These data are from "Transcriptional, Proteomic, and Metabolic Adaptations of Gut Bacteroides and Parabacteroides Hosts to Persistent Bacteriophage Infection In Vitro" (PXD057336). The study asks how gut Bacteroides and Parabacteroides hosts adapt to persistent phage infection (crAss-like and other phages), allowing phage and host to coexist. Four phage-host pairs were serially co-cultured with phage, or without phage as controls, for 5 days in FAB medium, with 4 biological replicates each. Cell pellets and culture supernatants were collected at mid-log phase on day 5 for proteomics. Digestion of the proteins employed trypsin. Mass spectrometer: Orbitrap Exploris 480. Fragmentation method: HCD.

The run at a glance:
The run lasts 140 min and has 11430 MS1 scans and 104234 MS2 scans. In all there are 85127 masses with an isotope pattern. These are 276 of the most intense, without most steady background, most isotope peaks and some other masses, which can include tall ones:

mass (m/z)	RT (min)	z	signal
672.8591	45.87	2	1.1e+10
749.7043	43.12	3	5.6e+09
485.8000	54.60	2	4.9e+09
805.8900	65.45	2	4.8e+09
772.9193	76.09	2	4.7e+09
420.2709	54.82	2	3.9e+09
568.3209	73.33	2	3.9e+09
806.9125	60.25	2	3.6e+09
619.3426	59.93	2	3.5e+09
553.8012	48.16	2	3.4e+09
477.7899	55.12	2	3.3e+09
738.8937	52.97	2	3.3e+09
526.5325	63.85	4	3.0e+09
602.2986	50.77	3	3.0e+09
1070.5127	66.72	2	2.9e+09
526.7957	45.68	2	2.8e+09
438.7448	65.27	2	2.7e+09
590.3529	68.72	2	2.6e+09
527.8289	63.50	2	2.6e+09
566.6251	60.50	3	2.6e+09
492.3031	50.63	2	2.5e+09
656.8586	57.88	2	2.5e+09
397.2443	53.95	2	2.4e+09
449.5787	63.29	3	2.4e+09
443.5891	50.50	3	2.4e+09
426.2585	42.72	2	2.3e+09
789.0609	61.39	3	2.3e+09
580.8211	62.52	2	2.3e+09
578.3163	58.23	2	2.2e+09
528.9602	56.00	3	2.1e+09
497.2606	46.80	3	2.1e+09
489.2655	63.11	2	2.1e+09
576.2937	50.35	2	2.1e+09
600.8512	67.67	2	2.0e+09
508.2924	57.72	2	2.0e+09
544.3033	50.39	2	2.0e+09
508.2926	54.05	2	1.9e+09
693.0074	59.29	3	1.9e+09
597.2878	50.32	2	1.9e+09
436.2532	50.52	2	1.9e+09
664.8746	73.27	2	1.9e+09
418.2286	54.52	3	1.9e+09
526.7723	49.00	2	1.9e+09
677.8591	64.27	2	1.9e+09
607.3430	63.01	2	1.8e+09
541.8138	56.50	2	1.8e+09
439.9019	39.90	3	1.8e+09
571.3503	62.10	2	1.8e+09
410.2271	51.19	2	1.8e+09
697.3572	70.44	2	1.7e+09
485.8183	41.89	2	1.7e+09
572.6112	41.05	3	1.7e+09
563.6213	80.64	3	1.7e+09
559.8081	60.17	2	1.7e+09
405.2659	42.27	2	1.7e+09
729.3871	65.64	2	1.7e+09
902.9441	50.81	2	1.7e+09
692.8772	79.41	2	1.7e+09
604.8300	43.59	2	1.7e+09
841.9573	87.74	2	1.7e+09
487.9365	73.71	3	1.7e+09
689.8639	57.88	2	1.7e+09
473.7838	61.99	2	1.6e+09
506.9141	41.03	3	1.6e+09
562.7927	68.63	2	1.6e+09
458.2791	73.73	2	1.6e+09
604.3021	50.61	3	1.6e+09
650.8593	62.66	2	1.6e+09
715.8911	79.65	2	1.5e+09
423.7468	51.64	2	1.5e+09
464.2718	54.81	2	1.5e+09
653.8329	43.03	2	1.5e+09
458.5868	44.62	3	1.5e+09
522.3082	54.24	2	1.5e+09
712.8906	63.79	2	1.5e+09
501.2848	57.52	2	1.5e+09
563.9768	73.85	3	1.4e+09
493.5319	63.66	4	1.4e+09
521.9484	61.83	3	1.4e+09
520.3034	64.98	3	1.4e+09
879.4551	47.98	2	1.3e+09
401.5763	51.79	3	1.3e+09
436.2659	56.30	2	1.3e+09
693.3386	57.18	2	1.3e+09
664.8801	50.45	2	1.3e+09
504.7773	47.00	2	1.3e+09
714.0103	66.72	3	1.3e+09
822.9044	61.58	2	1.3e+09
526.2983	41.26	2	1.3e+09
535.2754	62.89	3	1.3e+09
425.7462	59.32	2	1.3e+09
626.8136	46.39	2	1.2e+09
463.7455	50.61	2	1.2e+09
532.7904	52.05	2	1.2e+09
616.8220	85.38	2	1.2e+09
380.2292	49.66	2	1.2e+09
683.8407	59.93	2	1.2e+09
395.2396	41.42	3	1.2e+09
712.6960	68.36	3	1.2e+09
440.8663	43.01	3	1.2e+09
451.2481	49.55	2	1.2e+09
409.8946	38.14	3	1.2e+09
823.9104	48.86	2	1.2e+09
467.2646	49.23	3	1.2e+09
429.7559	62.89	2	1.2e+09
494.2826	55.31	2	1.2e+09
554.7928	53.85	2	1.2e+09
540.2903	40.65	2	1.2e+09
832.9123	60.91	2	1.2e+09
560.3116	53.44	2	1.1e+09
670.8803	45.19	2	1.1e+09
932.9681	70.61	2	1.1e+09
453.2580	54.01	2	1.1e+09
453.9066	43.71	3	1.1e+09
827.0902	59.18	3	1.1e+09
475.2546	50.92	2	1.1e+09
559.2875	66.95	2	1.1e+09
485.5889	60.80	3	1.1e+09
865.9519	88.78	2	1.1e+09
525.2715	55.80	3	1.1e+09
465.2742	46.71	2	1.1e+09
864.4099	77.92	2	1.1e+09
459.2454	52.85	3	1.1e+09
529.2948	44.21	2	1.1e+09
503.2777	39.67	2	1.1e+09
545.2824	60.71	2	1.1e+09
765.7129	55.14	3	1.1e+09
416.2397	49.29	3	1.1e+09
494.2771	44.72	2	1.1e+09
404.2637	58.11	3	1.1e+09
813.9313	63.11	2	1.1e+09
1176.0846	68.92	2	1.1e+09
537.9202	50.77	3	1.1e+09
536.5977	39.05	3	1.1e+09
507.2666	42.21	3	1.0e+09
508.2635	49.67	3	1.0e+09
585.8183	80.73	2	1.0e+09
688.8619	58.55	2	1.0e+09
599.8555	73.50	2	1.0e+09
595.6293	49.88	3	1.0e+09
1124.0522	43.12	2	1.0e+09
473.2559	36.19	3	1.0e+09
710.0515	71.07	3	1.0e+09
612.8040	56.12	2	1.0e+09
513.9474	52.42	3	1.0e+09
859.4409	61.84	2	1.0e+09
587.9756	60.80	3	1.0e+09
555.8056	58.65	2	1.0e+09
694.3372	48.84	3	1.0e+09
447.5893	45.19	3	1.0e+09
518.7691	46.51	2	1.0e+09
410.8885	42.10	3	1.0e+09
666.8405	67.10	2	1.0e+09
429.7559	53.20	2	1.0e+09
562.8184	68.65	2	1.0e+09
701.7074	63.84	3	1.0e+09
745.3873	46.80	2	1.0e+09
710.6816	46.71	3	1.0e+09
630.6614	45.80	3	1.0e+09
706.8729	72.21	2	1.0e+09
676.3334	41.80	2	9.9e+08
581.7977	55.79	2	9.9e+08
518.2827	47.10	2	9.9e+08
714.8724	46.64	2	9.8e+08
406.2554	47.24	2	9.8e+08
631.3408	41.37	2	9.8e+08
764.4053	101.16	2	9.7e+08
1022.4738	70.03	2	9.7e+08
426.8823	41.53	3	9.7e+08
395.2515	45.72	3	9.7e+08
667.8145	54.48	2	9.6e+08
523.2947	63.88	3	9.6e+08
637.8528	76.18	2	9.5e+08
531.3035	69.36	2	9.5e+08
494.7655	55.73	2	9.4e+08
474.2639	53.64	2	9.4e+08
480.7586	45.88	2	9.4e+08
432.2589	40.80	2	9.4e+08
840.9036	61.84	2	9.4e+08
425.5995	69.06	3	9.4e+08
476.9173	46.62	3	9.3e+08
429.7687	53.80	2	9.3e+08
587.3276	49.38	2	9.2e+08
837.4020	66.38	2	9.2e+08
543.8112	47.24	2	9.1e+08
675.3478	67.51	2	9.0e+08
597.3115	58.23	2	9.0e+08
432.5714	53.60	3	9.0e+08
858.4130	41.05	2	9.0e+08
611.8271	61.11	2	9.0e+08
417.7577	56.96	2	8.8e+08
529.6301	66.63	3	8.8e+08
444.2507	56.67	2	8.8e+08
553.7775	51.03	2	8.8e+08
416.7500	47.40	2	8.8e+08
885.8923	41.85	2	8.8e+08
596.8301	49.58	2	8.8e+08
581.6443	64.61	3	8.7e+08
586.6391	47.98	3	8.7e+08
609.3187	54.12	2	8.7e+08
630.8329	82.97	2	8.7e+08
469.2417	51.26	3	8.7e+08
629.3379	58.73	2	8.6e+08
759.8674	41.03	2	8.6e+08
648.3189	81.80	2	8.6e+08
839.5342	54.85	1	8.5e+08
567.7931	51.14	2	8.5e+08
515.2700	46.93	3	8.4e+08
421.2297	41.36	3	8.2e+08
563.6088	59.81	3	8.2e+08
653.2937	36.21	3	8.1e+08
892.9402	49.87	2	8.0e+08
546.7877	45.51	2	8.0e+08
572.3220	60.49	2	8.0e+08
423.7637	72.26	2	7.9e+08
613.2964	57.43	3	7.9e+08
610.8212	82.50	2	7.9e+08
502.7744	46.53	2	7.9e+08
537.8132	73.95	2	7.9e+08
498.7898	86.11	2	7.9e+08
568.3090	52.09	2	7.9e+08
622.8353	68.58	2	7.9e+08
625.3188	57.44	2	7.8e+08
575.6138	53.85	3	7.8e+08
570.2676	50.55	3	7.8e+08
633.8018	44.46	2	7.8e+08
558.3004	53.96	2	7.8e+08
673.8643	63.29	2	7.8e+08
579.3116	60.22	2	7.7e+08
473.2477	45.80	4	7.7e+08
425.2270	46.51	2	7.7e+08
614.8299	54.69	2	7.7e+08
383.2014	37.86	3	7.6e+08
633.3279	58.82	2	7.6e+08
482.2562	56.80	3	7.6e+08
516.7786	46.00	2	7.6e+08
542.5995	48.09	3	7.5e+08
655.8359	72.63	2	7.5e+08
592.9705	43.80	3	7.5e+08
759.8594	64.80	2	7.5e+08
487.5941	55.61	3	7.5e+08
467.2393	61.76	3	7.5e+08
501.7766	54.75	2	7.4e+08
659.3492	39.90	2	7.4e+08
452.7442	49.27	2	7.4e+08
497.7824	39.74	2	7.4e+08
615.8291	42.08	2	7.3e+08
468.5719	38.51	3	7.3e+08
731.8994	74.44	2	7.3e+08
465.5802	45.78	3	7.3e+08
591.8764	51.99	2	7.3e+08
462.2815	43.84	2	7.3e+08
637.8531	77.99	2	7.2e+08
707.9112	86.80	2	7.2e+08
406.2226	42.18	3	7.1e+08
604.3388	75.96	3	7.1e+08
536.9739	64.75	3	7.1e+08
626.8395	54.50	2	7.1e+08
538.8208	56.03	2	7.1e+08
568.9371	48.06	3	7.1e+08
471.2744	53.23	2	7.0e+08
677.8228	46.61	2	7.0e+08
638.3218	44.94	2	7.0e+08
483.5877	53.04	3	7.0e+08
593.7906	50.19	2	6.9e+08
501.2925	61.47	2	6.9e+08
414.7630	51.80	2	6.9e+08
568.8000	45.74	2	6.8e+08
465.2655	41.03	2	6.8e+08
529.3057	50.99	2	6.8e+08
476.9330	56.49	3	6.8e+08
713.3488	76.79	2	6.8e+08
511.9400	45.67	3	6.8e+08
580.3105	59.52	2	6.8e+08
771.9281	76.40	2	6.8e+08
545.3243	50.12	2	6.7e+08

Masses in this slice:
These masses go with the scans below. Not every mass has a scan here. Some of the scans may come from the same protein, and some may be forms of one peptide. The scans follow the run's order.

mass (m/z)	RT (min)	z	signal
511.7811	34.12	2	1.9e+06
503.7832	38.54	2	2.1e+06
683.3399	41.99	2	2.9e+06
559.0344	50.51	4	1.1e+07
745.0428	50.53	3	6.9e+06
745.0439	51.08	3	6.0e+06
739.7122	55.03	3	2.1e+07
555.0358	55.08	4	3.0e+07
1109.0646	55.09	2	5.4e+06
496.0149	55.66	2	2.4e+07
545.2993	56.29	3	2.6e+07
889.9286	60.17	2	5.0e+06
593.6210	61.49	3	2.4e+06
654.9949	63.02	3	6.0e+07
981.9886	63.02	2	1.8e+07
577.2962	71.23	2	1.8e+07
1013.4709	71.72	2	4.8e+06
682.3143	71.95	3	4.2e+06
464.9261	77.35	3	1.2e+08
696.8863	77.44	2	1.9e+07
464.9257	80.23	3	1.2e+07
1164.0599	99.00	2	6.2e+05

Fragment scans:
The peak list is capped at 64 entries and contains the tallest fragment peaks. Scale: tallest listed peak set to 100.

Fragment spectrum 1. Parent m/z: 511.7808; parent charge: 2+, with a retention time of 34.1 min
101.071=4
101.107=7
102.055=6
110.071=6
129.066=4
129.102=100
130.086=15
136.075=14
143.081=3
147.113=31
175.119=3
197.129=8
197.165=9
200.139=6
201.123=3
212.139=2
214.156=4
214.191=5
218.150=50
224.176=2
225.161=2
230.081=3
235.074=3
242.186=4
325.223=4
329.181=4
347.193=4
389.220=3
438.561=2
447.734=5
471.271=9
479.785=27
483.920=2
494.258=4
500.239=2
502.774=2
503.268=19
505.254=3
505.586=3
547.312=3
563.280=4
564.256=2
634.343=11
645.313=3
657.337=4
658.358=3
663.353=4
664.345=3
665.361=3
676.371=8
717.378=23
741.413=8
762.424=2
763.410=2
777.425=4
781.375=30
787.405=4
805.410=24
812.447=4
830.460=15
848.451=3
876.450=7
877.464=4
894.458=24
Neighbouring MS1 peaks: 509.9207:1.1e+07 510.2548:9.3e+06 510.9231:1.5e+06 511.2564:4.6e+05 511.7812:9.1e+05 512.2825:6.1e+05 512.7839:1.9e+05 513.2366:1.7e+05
Interpreted peaks: 147.113 = y1 +K; 218.150 = y2 +A; 347.193 = y3 +E; 547.312 = y5 +SL; 634.343 = y6 +S; 781.375 = y7 +M[Oxidation]; 894.458 = y8 +I; 447.734 = y8++; 242.186 = b2 +KI; 389.220 = b3 +M[Oxidation]; 563.280 = b5 +SS; 676.371 = b6 +L; 805.410 = b7 +E; 876.450 = b8 +A; 129.102 = y1-H2O; 130.086 = y1-NH3; 200.139 = y2-H2O; 201.123 = y2-NH3; 329.181 = y3-H2O; 717.378 = y7-CH4SO; 830.460 = y8-CH4SO; 224.176 = b2-H2O; 225.161 = b2-NH3; 325.223 = b3-CH4SO; 658.358 = b6-H2O; 741.413 = b7-CH4SO; 787.405 = b7-H2O; 812.447 = b8-CH4SO; 101.107 = a1; 214.191 = a2; 848.451 = a8; 479.785 = precursor-CH4SO++; 502.774 = precursor-H2O++; 503.268 = precursor-NH3++; 235.074 = int. M[Oxidation]S; 102.055 = imm(E)
Peptide: KIM[Oxidation]SSLEAK, probability 0.99

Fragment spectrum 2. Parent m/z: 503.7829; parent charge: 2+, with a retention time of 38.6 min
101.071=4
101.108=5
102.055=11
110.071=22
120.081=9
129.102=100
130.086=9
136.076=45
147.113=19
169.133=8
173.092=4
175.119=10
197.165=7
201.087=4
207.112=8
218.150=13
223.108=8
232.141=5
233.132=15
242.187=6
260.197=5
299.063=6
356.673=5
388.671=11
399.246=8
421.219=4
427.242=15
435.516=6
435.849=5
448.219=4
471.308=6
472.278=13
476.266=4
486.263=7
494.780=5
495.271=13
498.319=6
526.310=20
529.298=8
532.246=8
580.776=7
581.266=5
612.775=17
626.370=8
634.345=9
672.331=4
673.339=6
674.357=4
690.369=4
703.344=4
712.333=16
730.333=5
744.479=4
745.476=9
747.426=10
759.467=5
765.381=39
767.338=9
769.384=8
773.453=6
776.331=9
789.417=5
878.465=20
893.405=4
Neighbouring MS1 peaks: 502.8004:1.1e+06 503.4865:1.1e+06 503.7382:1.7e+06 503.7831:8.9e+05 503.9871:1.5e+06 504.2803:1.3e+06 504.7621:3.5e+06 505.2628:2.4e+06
Compared with scan 1, the neutral mass is about 16.00 Da lighter. Recurring here: scan 1's b2, y1, y2 and y6. Moved by the same mass: that scan's b7 to 789.417, y7 to 765.381, y8 to 878.465.
Interpreted peaks: 147.113 = y1 +K; 218.150 = y2 +A; 634.345 = y6; 765.381 = y7 +M; 878.465 = y8 +I; 242.187 = b2 +KI; 789.417 = b7; 129.102 = y1-H2O; 130.086 = y1-NH3; 529.298 = y5-H2O; 101.108 = a1; 494.780 = precursor-H2O++; 495.271 = precursor-NH3++; 102.055 = imm(E)
Peptide: KIMSSLEAK, probability 0.99

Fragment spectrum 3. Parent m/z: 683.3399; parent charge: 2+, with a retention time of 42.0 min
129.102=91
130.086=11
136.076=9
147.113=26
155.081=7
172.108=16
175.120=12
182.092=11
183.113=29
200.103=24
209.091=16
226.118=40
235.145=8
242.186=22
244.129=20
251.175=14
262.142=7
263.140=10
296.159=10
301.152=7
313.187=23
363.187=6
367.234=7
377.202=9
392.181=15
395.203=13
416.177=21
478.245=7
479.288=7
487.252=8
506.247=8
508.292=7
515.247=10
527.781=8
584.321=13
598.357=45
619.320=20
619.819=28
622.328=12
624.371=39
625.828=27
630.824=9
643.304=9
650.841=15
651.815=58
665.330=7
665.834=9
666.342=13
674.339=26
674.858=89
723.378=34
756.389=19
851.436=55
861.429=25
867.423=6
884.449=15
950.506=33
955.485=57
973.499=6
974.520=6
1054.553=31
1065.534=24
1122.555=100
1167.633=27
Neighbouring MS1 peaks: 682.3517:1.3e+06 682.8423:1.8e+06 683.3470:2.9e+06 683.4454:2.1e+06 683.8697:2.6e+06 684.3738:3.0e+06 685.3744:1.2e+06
Interpreted peaks: 175.120 = y1 +R; 395.203 = y3 +GY; 508.292 = y4 +L; 622.328 = y5 +N; 723.378 = y6 +T; 851.436 = y7 +Q; 950.506 = y8 +V; 1065.534 = y9 +D; 1122.555 = y10 +G; 625.828 = y11++ +K; 244.129 = b2 +DK; 301.152 = b3 +G; 416.177 = b4 +D; 515.247 = b5 +V; 643.304 = b6 +Q; 226.118 = b2-H2O; 506.247 = b10-NH3++; 487.252 = a5; 674.339 = precursor-H2O++; 136.076 = imm(Y)
Peptide: DKGDVQTNLGYR, probability 0.99

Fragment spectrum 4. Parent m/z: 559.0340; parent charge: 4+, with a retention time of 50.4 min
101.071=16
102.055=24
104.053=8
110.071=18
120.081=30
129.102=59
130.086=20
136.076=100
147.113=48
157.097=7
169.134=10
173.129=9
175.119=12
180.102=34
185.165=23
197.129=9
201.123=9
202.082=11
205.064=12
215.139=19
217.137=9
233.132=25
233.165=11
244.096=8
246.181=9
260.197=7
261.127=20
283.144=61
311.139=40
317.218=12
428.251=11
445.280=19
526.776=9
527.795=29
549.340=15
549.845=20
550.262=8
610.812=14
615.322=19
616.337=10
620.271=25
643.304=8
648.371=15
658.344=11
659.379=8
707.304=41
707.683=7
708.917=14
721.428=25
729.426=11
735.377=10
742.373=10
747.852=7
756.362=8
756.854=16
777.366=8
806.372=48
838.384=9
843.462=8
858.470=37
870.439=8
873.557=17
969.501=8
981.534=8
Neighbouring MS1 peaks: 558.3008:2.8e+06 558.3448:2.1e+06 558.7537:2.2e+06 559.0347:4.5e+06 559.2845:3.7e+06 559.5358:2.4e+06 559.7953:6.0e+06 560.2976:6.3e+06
Interpreted peaks: 147.113 = y1 +K; 246.181 = y2 +V; 317.218 = y3 +A; 445.280 = y4 +Q; 721.428 = y6 +YL; 610.812 = y11++; 658.344 = y18+++; 261.127 = b2 +IM[Oxidation]; 756.854 = b14++; 838.384 = b15++ +Y; 129.102 = y1-H2O; 130.086 = y1-NH3; 428.251 = y4-NH3; 197.129 = b2-CH4SO; 747.852 = b14-H2O++; 233.132 = a2; 101.071 = imm(Q); 102.055 = imm(E); 104.053 = imm(M); 110.071 = imm(H); 136.076 = imm(Y)
Peptide: IM[Oxidation]SSLEAKHPGESEYLQAVK, probability 0.90

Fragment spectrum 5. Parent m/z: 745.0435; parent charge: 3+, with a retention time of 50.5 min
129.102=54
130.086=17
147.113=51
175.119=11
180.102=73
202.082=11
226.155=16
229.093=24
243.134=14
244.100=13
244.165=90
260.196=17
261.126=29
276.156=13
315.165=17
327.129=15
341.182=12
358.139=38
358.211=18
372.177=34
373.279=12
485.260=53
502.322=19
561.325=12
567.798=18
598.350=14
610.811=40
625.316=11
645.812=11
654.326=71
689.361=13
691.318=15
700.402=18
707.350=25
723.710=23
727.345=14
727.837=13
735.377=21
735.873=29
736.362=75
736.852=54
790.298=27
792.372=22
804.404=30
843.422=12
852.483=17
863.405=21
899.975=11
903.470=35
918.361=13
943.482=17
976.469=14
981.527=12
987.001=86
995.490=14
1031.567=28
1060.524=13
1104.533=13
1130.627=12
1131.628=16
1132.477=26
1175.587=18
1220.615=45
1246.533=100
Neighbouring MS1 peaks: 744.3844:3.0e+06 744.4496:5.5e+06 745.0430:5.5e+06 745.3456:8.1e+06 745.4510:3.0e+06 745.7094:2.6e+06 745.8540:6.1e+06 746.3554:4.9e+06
The same neutral mass as scan 4, in a different charge state and at about the same time. Shared peaks include scan 4's b2, y1 and y11++.
Interpreted peaks: 147.113 = y1 +K; 1220.615 = y11; 610.811 = y11++; 843.422 = y15++; 899.975 = y16++ +L; 943.482 = y17++ +S; 987.001 = y18++ +S; 1060.524 = y19++ +M[Oxidation]; 707.350 = y19+++; 261.126 = b2 +IM[Oxidation]; 129.102 = y1-H2O; 130.086 = y1-NH3; 995.490 = b9-H2O; 723.710 = precursor-CH4SO+++
Peptide: IM[Oxidation]SSLEAKHPGESEYLQAVK, probability 0.90
Likely interfering peptide: NNEVKVIEC[Carbamidomethyl]NLR (2+), giving 175.119 = y1; 229.093 = b2; 691.318 = y5; 804.404 = y6; 903.470 = y7; 1031.567 = y8; 1130.627 = y9

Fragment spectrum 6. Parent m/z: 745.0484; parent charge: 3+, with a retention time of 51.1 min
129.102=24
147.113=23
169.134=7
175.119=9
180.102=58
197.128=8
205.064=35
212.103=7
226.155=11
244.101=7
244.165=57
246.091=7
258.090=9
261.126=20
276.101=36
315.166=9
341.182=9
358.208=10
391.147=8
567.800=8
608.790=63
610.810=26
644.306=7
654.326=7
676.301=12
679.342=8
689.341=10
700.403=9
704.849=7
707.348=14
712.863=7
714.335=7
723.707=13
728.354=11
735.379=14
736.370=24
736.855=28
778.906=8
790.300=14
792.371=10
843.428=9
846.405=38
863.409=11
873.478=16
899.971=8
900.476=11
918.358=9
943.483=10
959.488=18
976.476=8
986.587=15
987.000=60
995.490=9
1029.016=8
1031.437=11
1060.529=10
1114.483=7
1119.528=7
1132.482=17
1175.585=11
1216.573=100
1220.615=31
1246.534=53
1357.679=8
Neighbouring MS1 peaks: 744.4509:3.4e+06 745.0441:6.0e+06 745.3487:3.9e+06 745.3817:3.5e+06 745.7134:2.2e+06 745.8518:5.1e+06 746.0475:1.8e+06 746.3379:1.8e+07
Same precursor as scan 5. Shared peaks include scan 5's y11, y11++, y15++, y16++, y17++, y18++, y19++ and y19+++.
Interpreted peaks: 147.113 = y1 +K; 1220.615 = y11; 610.810 = y11++; 1357.679 = y12 +H; 679.342 = y12++; 778.906 = y14++ +AK; 843.428 = y15++ +E; 899.971 = y16++ +L; 943.483 = y17++ +S; 987.000 = y18++ +S; 1060.529 = y19++ +M[Oxidation]; 707.348 = y19+++; 261.126 = b2 +IM[Oxidation]; 129.102 = y1-H2O; 197.128 = b2-CH4SO; 995.490 = b9-H2O; 723.707 = precursor-CH4SO+++; 900.476 = y16++ isotope
Peptide: IM[Oxidation]SSLEAKHPGESEYLQAVK, probability 0.90

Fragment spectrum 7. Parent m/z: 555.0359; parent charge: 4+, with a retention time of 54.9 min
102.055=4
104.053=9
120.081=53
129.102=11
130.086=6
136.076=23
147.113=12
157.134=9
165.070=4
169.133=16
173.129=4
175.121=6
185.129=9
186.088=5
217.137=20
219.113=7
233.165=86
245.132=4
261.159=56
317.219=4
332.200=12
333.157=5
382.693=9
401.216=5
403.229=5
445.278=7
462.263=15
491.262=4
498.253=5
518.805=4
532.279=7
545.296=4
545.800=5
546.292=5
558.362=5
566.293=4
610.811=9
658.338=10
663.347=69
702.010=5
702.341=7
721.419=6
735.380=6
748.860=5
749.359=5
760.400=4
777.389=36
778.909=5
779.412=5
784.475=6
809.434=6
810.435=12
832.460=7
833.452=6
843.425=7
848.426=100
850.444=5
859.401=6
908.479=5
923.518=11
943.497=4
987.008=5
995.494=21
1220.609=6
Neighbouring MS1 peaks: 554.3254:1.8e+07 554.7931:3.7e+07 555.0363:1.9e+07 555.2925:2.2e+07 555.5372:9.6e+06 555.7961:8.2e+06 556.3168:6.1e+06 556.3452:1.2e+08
Against scan 4, this peptide measures about 15.99 Da lighter. The peaks in common include that scan's y1, y3, y4, y6, y11++ and y18+++. Shifted by that mass, divided by the ion's charge: scan 4's b2 to 245.132, b14++ to 748.860.
Interpreted peaks: 147.113 = y1 +K; 317.219 = y3 +AV; 445.278 = y4 +Q; 558.362 = y5 +L; 721.419 = y6 +Y; 1220.609 = y11; 610.811 = y11++; 778.909 = y14++ +AKH; 843.425 = y15++ +E; 943.497 = y17++ +SL; 987.008 = y18++ +S; 658.338 = y18+++; 702.010 = y19+++ +M; 245.132 = b2 +IM; 532.279 = b5 +SSL; 748.860 = b14++; 129.102 = y1-H2O; 130.086 = y1-NH3; 832.460 = y7-H2O; 833.452 = y7-NH3; 217.137 = a2; 102.055 = imm(E); 104.053 = imm(M); 136.076 = imm(Y); 702.341 = y19+++ isotope; 749.359 = b14++ isotope; 779.412 = y14++ isotope
Peptide: IMSSLEAKHPGESEYLQAVK, probability 0.99
Likely interfering peptide: LFANPYNAAK (2+), giving 261.159 = b2; 403.229 = y4; 566.293 = y5; 663.347 = y6; 777.389 = y7; 848.426 = y8; 995.494 = y9

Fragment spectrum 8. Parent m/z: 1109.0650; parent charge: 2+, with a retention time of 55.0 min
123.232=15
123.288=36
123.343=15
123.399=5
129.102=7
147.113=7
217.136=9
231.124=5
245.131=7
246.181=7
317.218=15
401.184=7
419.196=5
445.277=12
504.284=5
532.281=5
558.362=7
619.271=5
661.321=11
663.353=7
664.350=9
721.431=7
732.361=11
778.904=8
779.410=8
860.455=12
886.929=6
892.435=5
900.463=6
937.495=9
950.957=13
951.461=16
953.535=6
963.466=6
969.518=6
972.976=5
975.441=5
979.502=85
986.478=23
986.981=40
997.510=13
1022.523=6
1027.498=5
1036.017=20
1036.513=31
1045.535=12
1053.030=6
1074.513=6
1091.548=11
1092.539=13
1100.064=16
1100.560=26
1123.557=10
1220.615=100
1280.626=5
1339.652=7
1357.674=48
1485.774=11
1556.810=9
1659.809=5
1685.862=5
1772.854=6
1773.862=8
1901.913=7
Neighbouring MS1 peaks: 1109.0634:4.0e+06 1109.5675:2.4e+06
Same neutral mass as scan 7, at another charge and at about the same time. The peaks in common include scan 7's b5, y1, y3, y4, y5, y6, y11 and y14++.
Interpreted peaks: 147.113 = y1 +K; 246.181 = y2 +V; 317.218 = y3 +A; 445.277 = y4 +Q; 558.362 = y5 +L; 721.431 = y6 +Y; 937.495 = y8 +SE; 1123.557 = y10 +GE; 1220.615 = y11 +P; 1357.674 = y12 +H; 1485.774 = y13 +K; 1556.810 = y14 +A; 778.904 = y14++; 1685.862 = y15 +E; 245.131 = b2 +IM; 419.196 = b4 +SS; 532.281 = b5 +L; 661.321 = b6 +E; 732.361 = b7 +A; 860.455 = b8 +K; 997.510 = b9 +H; 1280.626 = b12 +PGE; 1772.854 = b16; 886.929 = b16++; 950.957 = b17++ +Q; 986.478 = b18++ +A; 1036.017 = b19++ +V; 129.102 = y1-H2O; 1339.652 = y12-H2O; 401.184 = b4-H2O; 979.502 = b9-H2O; 1027.498 = b19-NH3++; 217.136 = a2; 504.284 = a5; 969.518 = a9; 1100.064 = precursor-H2O++; 1100.560 = precursor-NH3++; 779.410 = y14++ isotope; 951.461 = b17++ isotope; 986.981 = b18++ isotope; 1036.513 = b19++ isotope; 1773.862 = b16 isotope
Peptide: IMSSLEAKHPGESEYLQAVK, probability 0.99

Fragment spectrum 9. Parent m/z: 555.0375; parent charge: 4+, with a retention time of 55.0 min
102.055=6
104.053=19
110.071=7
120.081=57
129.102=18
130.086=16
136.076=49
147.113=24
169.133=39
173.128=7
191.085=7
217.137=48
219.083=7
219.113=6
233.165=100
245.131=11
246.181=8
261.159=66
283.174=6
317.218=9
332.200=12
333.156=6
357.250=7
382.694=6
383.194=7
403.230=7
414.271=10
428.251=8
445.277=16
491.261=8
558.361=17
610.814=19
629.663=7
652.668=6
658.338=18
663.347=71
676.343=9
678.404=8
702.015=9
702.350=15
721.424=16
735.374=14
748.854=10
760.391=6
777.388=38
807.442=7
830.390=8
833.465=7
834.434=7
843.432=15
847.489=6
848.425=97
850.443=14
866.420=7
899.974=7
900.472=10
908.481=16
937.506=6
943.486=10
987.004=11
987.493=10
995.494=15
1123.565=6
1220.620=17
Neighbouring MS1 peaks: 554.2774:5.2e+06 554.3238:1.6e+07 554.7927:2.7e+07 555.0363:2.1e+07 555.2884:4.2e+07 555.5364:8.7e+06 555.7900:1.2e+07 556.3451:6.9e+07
Same neutral mass as scan 8, in a different charge state and at about the same time. Shared peaks include scan 8's y2, y3, y4, y5, y6, y8, y10 and y11.
Interpreted peaks: 147.113 = y1 +K; 246.181 = y2 +V; 317.218 = y3 +A; 445.277 = y4 +Q; 558.361 = y5 +L; 721.424 = y6 +Y; 937.506 = y8 +SE; 1123.565 = y10 +GE; 1220.620 = y11 +P; 610.814 = y11++; 843.432 = y15++; 899.974 = y16++ +L; 943.486 = y17++ +S; 987.004 = y18++ +S; 658.338 = y18+++; 702.015 = y19+++ +M; 245.131 = b2 +IM; 748.854 = b14++; 830.390 = b15++ +Y; 129.102 = y1-H2O; 130.086 = y1-NH3; 428.251 = y4-NH3; 217.137 = a2; 102.055 = imm(E); 104.053 = imm(M); 110.071 = imm(H); 136.076 = imm(Y); 702.350 = y19+++ isotope; 900.472 = y16++ isotope
Peptide: IMSSLEAKHPGESEYLQAVK, probability 0.99
Likely interfering peptide: LFANPYNAAK (2+), giving 261.159 = b2; 332.200 = b3; 403.230 = y4; 663.347 = y6; 777.388 = y7; 848.425 = y8; 995.494 = y9

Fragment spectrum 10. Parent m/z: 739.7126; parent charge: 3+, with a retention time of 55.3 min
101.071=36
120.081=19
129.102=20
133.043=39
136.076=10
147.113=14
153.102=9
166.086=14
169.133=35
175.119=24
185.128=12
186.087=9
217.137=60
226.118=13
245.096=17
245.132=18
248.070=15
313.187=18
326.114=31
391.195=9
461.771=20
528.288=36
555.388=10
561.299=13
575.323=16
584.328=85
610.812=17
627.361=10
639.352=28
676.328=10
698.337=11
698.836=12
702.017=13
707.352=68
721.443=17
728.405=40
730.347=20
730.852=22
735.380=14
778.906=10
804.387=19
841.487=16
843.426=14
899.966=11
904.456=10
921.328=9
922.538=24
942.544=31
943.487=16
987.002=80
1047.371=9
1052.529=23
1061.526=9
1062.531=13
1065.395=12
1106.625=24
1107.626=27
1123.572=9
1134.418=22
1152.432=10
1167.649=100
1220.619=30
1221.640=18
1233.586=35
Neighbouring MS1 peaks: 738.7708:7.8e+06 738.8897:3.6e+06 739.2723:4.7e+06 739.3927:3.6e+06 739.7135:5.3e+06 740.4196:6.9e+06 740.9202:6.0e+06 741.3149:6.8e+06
Same neutral mass as scan 8, in a different charge state and at about the same time. The peaks in common include scan 8's b2, y1, y10, y11 and y14++.
Interpreted peaks: 147.113 = y1 +K; 1123.572 = y10; 1220.619 = y11 +P; 610.812 = y11++; 778.906 = y14++ +AKH; 843.426 = y15++ +E; 899.966 = y16++ +L; 943.487 = y17++ +S; 987.002 = y18++ +S; 1052.529 = y19++ +M; 702.017 = y19+++; 245.132 = b2 +IM; 129.102 = y1-H2O; 217.137 = a2; 101.071 = imm(Q); 136.076 = imm(Y)
Peptide: IMSSLEAKHPGESEYLQAVK, probability 0.90
Likely interfering peptide: LAQPQTITVPAGQR (2+), giving 175.119 = y1; 185.128 = b2; 313.187 = b3; 528.288 = y5; 627.361 = y6; 728.405 = y7; 841.487 = y8; 942.544 = y9; 1167.649 = y11

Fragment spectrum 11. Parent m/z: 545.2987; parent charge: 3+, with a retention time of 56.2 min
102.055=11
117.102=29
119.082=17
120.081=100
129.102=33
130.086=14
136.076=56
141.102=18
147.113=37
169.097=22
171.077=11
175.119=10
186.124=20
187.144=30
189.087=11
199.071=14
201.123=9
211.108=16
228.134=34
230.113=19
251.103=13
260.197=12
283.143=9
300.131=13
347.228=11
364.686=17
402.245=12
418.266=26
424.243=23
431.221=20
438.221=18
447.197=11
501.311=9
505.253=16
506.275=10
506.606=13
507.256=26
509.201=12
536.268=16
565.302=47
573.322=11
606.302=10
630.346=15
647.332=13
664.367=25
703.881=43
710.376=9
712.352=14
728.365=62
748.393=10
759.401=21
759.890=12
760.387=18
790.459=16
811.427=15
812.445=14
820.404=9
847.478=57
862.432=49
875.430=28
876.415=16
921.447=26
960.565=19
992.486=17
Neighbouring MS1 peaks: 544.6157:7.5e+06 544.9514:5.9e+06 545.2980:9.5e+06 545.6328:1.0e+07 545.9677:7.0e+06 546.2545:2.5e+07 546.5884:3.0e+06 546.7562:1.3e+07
Interpreted peaks: 175.119 = y1 +R; 402.245 = y4 +GGI; 790.459 = y7 +PYK; 847.478 = y8 +G; 424.243 = y8++; 960.565 = y9 +I; 573.322 = y11++ +NA; 630.346 = y12++ +N; 703.881 = y13++ +F; 228.134 = b2 +VQ; 759.401 = y14-NH3++; 211.108 = b2-NH3; 300.131 = int. NNA; 447.197 = int. FNNA; 120.081 = imm(F); 136.076 = imm(Y)
Peptide: VQFNNAIGPYKGGIR, probability 0.98
Likely interfering peptide: ESFYM[Oxidation]ASLK (2+), giving 147.113 = y1; 260.197 = y2; 347.228 = y3; 418.266 = y4; 565.302 = y5; 728.365 = y6; 875.430 = y7

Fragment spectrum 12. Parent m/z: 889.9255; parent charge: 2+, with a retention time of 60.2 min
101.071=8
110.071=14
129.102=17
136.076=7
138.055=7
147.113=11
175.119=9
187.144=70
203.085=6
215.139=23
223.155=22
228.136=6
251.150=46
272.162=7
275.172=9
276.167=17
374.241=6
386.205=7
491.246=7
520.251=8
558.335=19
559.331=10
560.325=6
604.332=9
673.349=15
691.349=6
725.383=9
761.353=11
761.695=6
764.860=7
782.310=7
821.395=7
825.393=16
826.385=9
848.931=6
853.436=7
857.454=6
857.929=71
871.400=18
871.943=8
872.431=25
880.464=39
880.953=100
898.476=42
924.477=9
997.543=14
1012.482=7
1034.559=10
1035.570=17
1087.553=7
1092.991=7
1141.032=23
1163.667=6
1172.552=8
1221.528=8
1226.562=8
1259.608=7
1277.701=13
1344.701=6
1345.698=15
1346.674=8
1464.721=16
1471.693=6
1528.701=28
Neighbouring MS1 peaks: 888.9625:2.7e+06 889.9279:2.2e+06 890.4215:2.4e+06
Interpreted peaks: 175.119 = y1 +R; 558.335 = y6; 898.476 = y10; 997.543 = y11 +V; 1259.608 = y13 +M[Oxidation]D; 1471.693 = y15 +PD; 1528.701 = y16 +G; 764.860 = y16++; 821.395 = y17++ +L; 251.150 = b2 +HL; 520.251 = b5 +GPD; 782.310 = b7 +M[Oxidation]D; 1221.528 = b12; 880.464 = y10-H2O; 223.155 = a2; 857.929 = precursor-CH4SO++; 110.071 = imm(H)
Peptide: HLGPDM[Oxidation]DVPAGDIGVGGR, probability 0.90

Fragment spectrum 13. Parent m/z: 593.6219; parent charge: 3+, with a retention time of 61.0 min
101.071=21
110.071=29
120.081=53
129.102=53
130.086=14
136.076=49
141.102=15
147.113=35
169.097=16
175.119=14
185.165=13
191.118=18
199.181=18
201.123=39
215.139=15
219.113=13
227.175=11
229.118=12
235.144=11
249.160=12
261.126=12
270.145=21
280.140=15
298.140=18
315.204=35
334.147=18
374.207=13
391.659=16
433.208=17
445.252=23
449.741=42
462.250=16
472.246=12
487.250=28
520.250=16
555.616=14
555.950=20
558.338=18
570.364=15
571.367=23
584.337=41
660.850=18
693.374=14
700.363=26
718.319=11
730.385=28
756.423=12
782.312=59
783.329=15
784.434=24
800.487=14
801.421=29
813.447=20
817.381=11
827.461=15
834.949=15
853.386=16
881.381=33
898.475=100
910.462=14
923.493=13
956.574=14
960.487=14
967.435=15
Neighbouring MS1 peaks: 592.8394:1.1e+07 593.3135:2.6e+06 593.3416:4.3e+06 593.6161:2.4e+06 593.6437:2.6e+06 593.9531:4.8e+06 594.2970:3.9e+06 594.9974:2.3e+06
Same neutral mass as scan 12, at another charge. The peaks in common include scan 12's b5, b7, y1, y6 and y10.
Interpreted peaks: 175.119 = y1 +R; 445.252 = y5; 558.338 = y6 +I; 730.385 = y8 +GD; 801.421 = y9 +A; 898.475 = y10 +P; 449.741 = y10++; 520.250 = b5; 334.147 = b6++ +M[Oxidation]; 782.312 = b7 +D; 391.659 = b7++; 881.381 = b8 +V; 718.319 = b7-CH4SO; 817.381 = b8-CH4SO; 853.386 = a8; 110.071 = imm(H)
Peptide: HLGPDM[Oxidation]DVPAGDIGVGGR, probability 0.99

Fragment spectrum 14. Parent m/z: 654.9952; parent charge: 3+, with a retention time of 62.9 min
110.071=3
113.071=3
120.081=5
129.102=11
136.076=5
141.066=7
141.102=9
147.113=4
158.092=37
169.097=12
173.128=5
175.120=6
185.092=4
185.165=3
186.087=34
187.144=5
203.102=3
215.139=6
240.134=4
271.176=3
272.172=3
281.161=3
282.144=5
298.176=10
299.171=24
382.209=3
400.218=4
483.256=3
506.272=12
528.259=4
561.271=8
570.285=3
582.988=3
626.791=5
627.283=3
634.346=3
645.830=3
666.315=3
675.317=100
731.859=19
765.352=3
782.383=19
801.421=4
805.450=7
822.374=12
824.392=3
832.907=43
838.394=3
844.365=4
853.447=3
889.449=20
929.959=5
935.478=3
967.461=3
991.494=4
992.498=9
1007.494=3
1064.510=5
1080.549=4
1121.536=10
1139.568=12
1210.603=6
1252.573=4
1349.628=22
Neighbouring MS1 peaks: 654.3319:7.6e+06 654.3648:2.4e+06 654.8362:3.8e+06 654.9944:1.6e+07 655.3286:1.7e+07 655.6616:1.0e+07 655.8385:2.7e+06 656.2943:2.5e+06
Interpreted peaks: 175.120 = y1 +R; 272.172 = y2 +P; 506.272 = y4 +FS; 765.352 = y7 +GSD; 822.374 = y8 +G; 1007.494 = y10 +GK; 1064.510 = y11 +G; 1121.536 = y12 +G; 561.271 = y12++; 1252.573 = y13 +M; 626.791 = y13++; 1349.628 = y14 +P; 675.317 = y14++; 731.859 = y15++ +L; 782.383 = y16++ +T; 832.907 = y17++ +T; 889.449 = y18++ +L; 186.087 = b2 +NA; 299.171 = b3 +L; 400.218 = b4 +T; 666.315 = y14-H2O++; 824.392 = y17-NH3++; 281.161 = b3-H2O; 282.144 = b3-NH3; 382.209 = b4-H2O; 483.256 = b5-H2O; 158.092 = a2; 271.176 = a3; 185.092 = int. SP; 187.144 = int. LT-CO; 203.102 = int. TT; 215.139 = int. LT; 528.259 = int. PMGGGK; 120.081 = imm(F)
Peptide: NALTTLPMGGGKGGSDFSPR, probability 0.99

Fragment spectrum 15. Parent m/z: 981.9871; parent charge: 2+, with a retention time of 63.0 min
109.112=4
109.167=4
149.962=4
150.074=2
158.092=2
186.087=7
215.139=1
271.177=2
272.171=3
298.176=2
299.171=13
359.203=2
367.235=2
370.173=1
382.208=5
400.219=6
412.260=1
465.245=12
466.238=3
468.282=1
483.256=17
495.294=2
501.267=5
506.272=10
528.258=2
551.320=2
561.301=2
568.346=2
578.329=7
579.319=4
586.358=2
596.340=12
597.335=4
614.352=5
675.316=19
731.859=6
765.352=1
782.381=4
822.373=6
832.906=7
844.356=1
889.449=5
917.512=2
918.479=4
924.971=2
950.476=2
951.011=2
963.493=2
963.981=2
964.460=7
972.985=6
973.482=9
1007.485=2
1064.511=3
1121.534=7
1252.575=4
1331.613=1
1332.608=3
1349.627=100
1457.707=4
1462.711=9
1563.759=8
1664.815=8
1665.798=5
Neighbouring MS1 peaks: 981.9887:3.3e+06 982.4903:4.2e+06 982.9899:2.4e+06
The same neutral mass as scan 14, at another charge and at about the same time. Shared peaks include that scan's y12, y13, y14, y14++, y15++, y16++, y17++ and y18++.
Interpreted peaks: 272.171 = y2 +PR; 359.203 = y3 +S; 506.272 = y4 +F; 765.352 = y7 +GSD; 822.373 = y8 +G; 950.476 = y9 +K; 1007.485 = y10 +G; 1064.511 = y11 +G; 1121.534 = y12 +G; 1252.575 = y13 +M; 1349.627 = y14 +P; 675.316 = y14++; 1462.711 = y15 +L; 731.859 = y15++; 1563.759 = y16 +T; 782.381 = y16++; 1664.815 = y17 +T; 832.906 = y17++; 889.449 = y18++ +L; 924.971 = y19++ +A; 186.087 = b2 +NA; 299.171 = b3 +L; 400.219 = b4 +T; 501.267 = b5 +T; 614.352 = b6 +L; 1457.707 = b16; 1331.613 = y14-H2O; 1332.608 = y14-NH3; 382.208 = b4-H2O; 483.256 = b5-H2O; 596.340 = b6-H2O; 158.092 = a2; 271.177 = a3; 586.358 = a6; 972.985 = precursor-H2O++; 973.482 = precursor-NH3++; 215.139 = int. LT; 528.258 = int. PMGGGK
Peptide: NALTTLPMGGGKGGSDFSPR, probability 0.99

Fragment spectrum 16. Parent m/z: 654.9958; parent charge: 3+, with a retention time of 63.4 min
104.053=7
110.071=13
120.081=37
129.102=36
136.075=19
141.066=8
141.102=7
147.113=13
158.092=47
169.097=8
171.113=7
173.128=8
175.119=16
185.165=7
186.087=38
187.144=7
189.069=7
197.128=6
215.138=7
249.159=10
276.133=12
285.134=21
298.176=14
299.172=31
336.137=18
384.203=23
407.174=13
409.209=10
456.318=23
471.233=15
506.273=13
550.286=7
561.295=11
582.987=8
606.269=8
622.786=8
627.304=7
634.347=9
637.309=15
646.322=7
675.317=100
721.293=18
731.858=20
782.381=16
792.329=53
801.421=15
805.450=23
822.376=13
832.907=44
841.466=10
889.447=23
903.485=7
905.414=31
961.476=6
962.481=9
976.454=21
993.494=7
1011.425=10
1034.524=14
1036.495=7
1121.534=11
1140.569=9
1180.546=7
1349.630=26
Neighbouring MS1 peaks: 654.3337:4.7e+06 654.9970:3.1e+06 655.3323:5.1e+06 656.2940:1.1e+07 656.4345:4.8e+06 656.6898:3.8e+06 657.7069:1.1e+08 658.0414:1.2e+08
The same precursor as scan 14 and at about the same time. Recurring here: scan 14's y8, y12, y14, y14++, y15++, y16++, y17++ and y18++.
Interpreted peaks: 175.119 = y1 +R; 506.273 = y4 +FSP; 822.376 = y8; 1121.534 = y12; 1349.630 = y14 +PM; 675.317 = y14++; 731.858 = y15++ +L; 782.381 = y16++ +T; 832.907 = y17++ +T; 889.447 = y18++ +L; 186.087 = b2 +NA; 299.172 = b3 +L; 158.092 = a2; 187.144 = int. LT-CO; 189.069 = int. MG; 197.128 = int. LT-H2O; 215.138 = int. LT; 104.053 = imm(M); 120.081 = imm(F)
Peptide: NALTTLPMGGGKGGSDFSPR, probability 0.90

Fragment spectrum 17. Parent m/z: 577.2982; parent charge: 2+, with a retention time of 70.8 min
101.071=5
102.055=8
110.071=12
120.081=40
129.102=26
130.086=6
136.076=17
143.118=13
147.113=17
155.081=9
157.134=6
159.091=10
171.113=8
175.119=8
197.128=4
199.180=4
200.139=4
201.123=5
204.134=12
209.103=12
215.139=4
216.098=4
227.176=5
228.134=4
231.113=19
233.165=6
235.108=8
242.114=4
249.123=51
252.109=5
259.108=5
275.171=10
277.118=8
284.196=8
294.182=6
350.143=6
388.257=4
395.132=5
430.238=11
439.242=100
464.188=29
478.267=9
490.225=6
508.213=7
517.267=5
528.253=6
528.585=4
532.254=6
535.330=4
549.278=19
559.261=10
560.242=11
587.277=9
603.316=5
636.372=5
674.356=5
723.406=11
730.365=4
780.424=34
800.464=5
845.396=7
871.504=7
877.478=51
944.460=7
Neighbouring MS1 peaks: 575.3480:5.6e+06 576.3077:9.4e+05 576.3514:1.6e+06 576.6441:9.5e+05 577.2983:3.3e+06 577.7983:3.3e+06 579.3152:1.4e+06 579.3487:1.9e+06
Interpreted peaks: 147.113 = y1 +K; 204.134 = y2 +G; 275.171 = y3 +A; 388.257 = y4 +I; 636.372 = y6 +TF; 723.406 = y7 +S; 780.424 = y8 +G; 877.478 = y9 +P; 439.242 = y9++; 277.118 = b2 +EF; 129.102 = y1-H2O; 130.086 = y1-NH3; 430.238 = y9-H2O++; 259.108 = b2-H2O; 102.055 = a1; 249.123 = a2; 155.081 = int. PG; 242.114 = int. PGS; 603.316 = int. PGSTFI; 120.081 = imm(F)
Peptide: EFPGSTFIAGK, probability 0.99

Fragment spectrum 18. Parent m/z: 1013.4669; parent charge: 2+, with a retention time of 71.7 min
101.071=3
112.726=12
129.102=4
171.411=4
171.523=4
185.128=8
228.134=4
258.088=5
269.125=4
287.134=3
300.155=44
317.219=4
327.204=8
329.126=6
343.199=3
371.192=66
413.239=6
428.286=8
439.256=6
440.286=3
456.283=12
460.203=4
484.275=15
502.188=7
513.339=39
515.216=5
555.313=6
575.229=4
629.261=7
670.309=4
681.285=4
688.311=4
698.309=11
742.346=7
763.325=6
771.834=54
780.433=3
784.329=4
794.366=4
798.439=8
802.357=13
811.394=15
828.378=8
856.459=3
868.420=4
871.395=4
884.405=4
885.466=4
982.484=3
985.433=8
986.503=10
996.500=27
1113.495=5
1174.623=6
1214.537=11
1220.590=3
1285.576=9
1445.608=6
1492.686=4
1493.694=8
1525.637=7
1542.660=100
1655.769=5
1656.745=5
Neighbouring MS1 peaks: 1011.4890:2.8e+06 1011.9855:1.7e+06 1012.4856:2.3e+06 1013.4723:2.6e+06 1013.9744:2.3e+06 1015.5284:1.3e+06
Interpreted peaks: 515.216 = y5; 629.261 = y6 +N; 742.346 = y7 +L; 871.395 = y8 +E; 985.433 = y9 +N; 1113.495 = y10 +Q; 1214.537 = y11 +T; 1285.576 = y12 +A; 1445.608 = y13 +C[Carbamidomethyl]; 1542.660 = y14 +P; 771.834 = y14++; 828.378 = y15++ +L; 300.155 = b3 +ADI; 371.192 = b4 +A; 484.275 = b5 +L; 1525.637 = y14-NH3; 763.325 = y14-NH3++; 1493.694 = b14-H2O; 343.199 = a4; 456.283 = a5; 185.128 = int. IA; 228.134 = int. LN; 258.088 = int. PC[Carbamidomethyl]; 329.126 = int. PC[Carbamidomethyl]A; 413.239 = int. DIAL; 101.071 = imm(Q)
Peptide: ADIALPC[Carbamidomethyl]ATQNELNGD[Dehydrated]DAR, probability 0.45; or ADIALPC[Carbamidomethyl]ATQNELNGDD[Dehydrated]AR, probability 0.45; or something else, probability 0.10

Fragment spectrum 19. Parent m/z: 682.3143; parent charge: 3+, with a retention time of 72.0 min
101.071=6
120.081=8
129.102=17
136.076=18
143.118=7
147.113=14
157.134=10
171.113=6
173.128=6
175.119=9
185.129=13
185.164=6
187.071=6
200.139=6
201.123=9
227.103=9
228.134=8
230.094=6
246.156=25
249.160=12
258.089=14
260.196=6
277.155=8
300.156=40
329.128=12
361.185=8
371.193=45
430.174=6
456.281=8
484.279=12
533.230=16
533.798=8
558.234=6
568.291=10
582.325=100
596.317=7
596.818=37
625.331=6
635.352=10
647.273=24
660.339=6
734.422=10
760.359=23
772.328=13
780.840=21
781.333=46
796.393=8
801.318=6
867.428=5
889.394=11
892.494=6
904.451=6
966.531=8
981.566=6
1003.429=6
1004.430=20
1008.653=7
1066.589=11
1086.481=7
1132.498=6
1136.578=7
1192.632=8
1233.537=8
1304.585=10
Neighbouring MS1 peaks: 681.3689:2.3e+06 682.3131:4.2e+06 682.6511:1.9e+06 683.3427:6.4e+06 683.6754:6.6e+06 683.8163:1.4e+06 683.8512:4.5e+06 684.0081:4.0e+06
Interpreted peaks: 175.119 = y1 +R; 246.156 = y2 +A; 361.185 = y3 +D; 533.230 = y5 +GD; 647.273 = y6 +N; 760.359 = y7 +L; 889.394 = y8 +E; 1004.430 = y9 +N[Deamidated]; 1132.498 = y10 +Q; 1233.537 = y11 +T; 1304.585 = y12 +A; 781.333 = y14++ +PC[Carbamidomethyl]; 187.071 = b2 +AD; 300.156 = b3 +I; 371.193 = b4 +A; 484.279 = b5 +L; 230.094 = y4-NH3++; 558.234 = y10-NH3++; 772.328 = y14-H2O++; 456.281 = a5; 329.128 = int. PC[Carbamidomethyl]A; 430.174 = int. PC[Carbamidomethyl]AT; 101.071 = imm(Q)
Peptide: ADIALPC[Carbamidomethyl]ATQN[Deamidated]ELNGDDAR, probability 0.98

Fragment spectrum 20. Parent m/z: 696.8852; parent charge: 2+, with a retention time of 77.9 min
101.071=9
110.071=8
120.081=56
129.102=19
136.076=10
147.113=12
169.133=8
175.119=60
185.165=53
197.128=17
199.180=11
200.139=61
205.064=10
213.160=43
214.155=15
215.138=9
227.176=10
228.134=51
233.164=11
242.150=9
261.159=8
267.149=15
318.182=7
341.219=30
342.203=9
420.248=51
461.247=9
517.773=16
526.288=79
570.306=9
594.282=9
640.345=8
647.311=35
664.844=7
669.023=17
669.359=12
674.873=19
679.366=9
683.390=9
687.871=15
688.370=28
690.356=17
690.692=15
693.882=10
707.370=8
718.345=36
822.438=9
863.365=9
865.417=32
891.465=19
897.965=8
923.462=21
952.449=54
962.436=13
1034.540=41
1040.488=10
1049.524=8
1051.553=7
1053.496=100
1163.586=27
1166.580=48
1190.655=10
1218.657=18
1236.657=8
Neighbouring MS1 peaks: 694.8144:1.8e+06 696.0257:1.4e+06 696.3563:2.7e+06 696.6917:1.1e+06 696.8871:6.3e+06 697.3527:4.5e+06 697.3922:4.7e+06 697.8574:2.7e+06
Interpreted peaks: 175.119 = y1 +R; 570.306 = y4 +FTF; 683.390 = y5 +I; 420.248 = y6++ +R; 526.288 = y8++ +PD; 640.345 = y10++ +VE; 213.160 = b2 +LV; 342.203 = b3 +E; 1218.657 = b10; 1034.540 = y8-NH3; 517.773 = y8-NH3++; 1163.586 = y9-NH3; 185.165 = a2; 1190.655 = a10; 688.370 = precursor-NH3++; 120.081 = imm(F)
Peptide: LVEPDRIFTFR, probability 0.99
Likely interfering peptide: NLLTSFAGESQAR (2+), giving 228.134 = b2; 341.219 = b3; 461.247 = y4; 647.311 = y6; 718.345 = y7; 865.417 = y8; 952.449 = y9; 1053.496 = y10; 1166.580 = y11

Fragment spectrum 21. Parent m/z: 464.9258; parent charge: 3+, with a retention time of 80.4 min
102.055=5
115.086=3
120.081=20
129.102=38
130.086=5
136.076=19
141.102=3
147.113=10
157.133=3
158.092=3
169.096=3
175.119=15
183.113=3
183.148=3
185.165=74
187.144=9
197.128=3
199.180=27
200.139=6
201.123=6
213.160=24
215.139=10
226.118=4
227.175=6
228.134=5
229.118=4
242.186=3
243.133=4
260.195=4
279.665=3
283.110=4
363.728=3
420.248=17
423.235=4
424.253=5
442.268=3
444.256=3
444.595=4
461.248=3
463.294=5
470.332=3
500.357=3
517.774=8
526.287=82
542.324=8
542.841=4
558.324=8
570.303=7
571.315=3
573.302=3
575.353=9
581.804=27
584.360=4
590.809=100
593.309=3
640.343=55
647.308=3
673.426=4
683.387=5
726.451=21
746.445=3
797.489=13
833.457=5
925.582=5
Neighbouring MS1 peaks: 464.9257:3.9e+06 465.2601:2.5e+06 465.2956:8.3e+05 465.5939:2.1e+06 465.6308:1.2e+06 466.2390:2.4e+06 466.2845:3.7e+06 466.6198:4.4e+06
Same neutral mass as scan 20, at another charge, but 3 min later. Recurring here: that scan's b2, y1, y4, y5, y6++, y8++ and y10++.
Interpreted peaks: 175.119 = y1 +R; 423.235 = y3 +TF; 570.303 = y4 +F; 683.387 = y5 +I; 420.248 = y6++ +R; 526.287 = y8++ +PD; 590.809 = y9++ +E; 640.343 = y10++ +V; 213.160 = b2 +LV; 158.092 = y1-NH3; 517.774 = y8-NH3++; 581.804 = y9-H2O++; 185.165 = a2; 201.123 = int. VE-CO; 229.118 = int. VE; 102.055 = imm(E); 120.081 = imm(F)
Peptide: LVEPDRIFTFR, probability 0.99
Likely interfering peptide: LIEIKAPEVILR (3+), giving 227.175 = b2; 500.357 = y4; 726.451 = y6; 797.489 = y7; 925.582 = y8

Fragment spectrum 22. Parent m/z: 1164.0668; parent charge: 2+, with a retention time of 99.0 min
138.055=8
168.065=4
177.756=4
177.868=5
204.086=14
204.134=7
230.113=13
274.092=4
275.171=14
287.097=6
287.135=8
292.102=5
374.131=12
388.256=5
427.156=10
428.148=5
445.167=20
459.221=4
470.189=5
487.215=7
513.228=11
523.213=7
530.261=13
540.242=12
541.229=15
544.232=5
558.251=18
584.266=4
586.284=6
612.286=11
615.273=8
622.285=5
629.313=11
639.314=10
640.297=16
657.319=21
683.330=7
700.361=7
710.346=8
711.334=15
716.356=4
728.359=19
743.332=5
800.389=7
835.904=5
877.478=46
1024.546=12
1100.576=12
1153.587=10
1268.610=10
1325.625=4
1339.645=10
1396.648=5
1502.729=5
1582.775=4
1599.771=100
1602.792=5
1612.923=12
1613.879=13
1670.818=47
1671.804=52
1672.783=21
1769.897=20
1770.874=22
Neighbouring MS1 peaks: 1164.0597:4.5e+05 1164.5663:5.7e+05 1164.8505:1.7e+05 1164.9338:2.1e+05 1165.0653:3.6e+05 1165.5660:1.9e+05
Against scan 17, the neutral mass is about 1173.54 Da heavier. Shared peaks include that scan's y2, y3, y4 and y9.
Interpreted peaks: 204.134 = y2 +GK; 275.171 = y3 +A; 388.256 = y4 +I; 877.478 = y9; 1024.546 = y10 +F; 1153.587 = y11 +E; 1268.610 = y12 +D; 1339.645 = y13 +A; 1502.729 = y14 +Y; 1599.771 = y15 +P; 800.389 = y15++; 1670.818 = y16 +A; 835.904 = y16++; 445.167 = b5; 558.251 = b6 +I; 657.319 = b7 +V; 728.359 = b8 +A; 427.156 = b5-H2O; 540.242 = b6-H2O; 541.229 = b6-NH3; 639.314 = b7-H2O; 640.297 = b7-NH3; 710.346 = b8-H2O; 711.334 = b8-NH3; 530.261 = a6; 700.361 = a8; 287.097 = int. GND; 374.131 = int. SGND
Peptide: ASGNDIVAPYADEFPGSTFIAGK, probability 0.99

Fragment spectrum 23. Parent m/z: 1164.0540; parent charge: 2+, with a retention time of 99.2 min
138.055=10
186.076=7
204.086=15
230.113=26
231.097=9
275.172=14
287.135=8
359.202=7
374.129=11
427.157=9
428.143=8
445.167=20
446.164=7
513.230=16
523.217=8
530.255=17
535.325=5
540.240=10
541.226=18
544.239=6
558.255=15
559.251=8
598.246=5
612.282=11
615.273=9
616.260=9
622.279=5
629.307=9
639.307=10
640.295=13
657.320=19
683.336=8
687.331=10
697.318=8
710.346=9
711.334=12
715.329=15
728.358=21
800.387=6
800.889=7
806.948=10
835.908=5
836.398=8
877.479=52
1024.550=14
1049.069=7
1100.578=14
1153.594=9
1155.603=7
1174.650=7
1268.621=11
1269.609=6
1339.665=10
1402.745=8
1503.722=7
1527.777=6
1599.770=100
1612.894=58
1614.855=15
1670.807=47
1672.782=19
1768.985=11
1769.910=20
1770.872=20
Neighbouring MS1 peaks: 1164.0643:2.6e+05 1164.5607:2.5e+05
Same precursor as scan 22 and at about the same time. Shared peaks include scan 22's y10, y11, y12, y13, y15, y15++, y16 and y16++.
Interpreted peaks: 275.172 = y3 +AGK; 535.325 = y5 +FI; 877.479 = y9; 1024.550 = y10 +F; 1153.594 = y11 +E; 1268.621 = y12 +D; 1339.665 = y13 +A; 1599.770 = y15 +PY; 800.387 = y15++; 1670.807 = y16 +A; 835.908 = y16++; 445.167 = b5; 558.255 = b6 +I; 657.320 = b7 +V; 728.358 = b8 +A; 427.157 = b5-H2O; 428.143 = b5-NH3; 540.240 = b6-H2O; 541.226 = b6-NH3; 639.307 = b7-H2O; 640.295 = b7-NH3; 710.346 = b8-H2O; 711.334 = b8-NH3; 530.255 = a6; 374.129 = int. SGND; 800.889 = y15++ isotope
Peptide: ASGNDIVAPYADEFPGSTFIAGK, probability 0.90

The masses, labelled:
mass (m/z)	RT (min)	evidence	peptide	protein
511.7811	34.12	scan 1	KIM[Oxidation]SSLEAK	a variant or close relative of Glutamate dehydrogenase (A0A3E4KQC1)
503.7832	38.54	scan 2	KIMSSLEAK	a variant or close relative of Glutamate dehydrogenase (A0A3E4KQC1)
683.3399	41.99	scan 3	DKGDVQTNLGYR	Glutamate dehydrogenase (A0A3E4KQC1)
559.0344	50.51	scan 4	IM[Oxidation]SSLEAKHPGESEYLQAVK	Glutamate dehydrogenase (A0A3E4KQC1)
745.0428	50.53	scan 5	IM[Oxidation]SSLEAKHPGESEYLQAVK	Glutamate dehydrogenase (A0A3E4KQC1)
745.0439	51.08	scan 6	IM[Oxidation]SSLEAKHPGESEYLQAVK	Glutamate dehydrogenase (A0A3E4KQC1)
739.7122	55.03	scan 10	IMSSLEAKHPGESEYLQAVK	Glutamate dehydrogenase (A0A3E4KQC1)
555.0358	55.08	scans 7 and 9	IMSSLEAKHPGESEYLQAVK	Glutamate dehydrogenase (A0A3E4KQC1)
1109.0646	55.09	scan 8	IMSSLEAKHPGESEYLQAVK	Glutamate dehydrogenase (A0A3E4KQC1)
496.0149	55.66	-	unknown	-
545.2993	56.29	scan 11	VQFNNAIGPYKGGIR	Glutamate dehydrogenase (A0A3E4KQC1)
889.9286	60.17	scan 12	HLGPDM[Oxidation]DVPAGDIGVGGR	Glutamate dehydrogenase (A0A3E4KQC1)
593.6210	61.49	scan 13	HLGPDM[Oxidation]DVPAGDIGVGGR	Glutamate dehydrogenase (A0A3E4KQC1)
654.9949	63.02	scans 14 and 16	NALTTLPMGGGKGGSDFSPR	Glutamate dehydrogenase (A0A3E4KQC1)
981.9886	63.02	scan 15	NALTTLPMGGGKGGSDFSPR	Glutamate dehydrogenase (A0A3E4KQC1)
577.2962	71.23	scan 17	EFPGSTFIAGK	Glutamate dehydrogenase (A0A3E4KQC1)
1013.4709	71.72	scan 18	ADIALPC[Carbamidomethyl]ATQNELNGD[Dehydrated]DAR (site uncertain)	Glutamate dehydrogenase (A0A3E4KQC1)
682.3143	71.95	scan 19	ADIALPC[Carbamidomethyl]ATQN[Deamidated]ELNGDDAR	Glutamate dehydrogenase (A0A3E4KQC1)
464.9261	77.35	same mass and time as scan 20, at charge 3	LVEPDRIFTFR	Glutamate dehydrogenase (A0A3E4KQC1)
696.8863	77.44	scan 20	LVEPDRIFTFR	Glutamate dehydrogenase (A0A3E4KQC1)
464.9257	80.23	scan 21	LVEPDRIFTFR	Glutamate dehydrogenase (A0A3E4KQC1)
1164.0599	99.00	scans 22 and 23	ASGNDIVAPYADEFPGSTFIAGK	Glutamate dehydrogenase (A0A3E4KQC1)

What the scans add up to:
- Scans 1, 2, 3, 4, 5, 6, 7, 8, 9, 10, 11, 12, 13, 14, 15, 16, 17, 18, 19, 20, 21, 22 and 23: 10 peptides of Glutamate dehydrogenase (DWX27_17515, A0A3E4KQC1, Bacteroides intestinalis) or of its close relatives.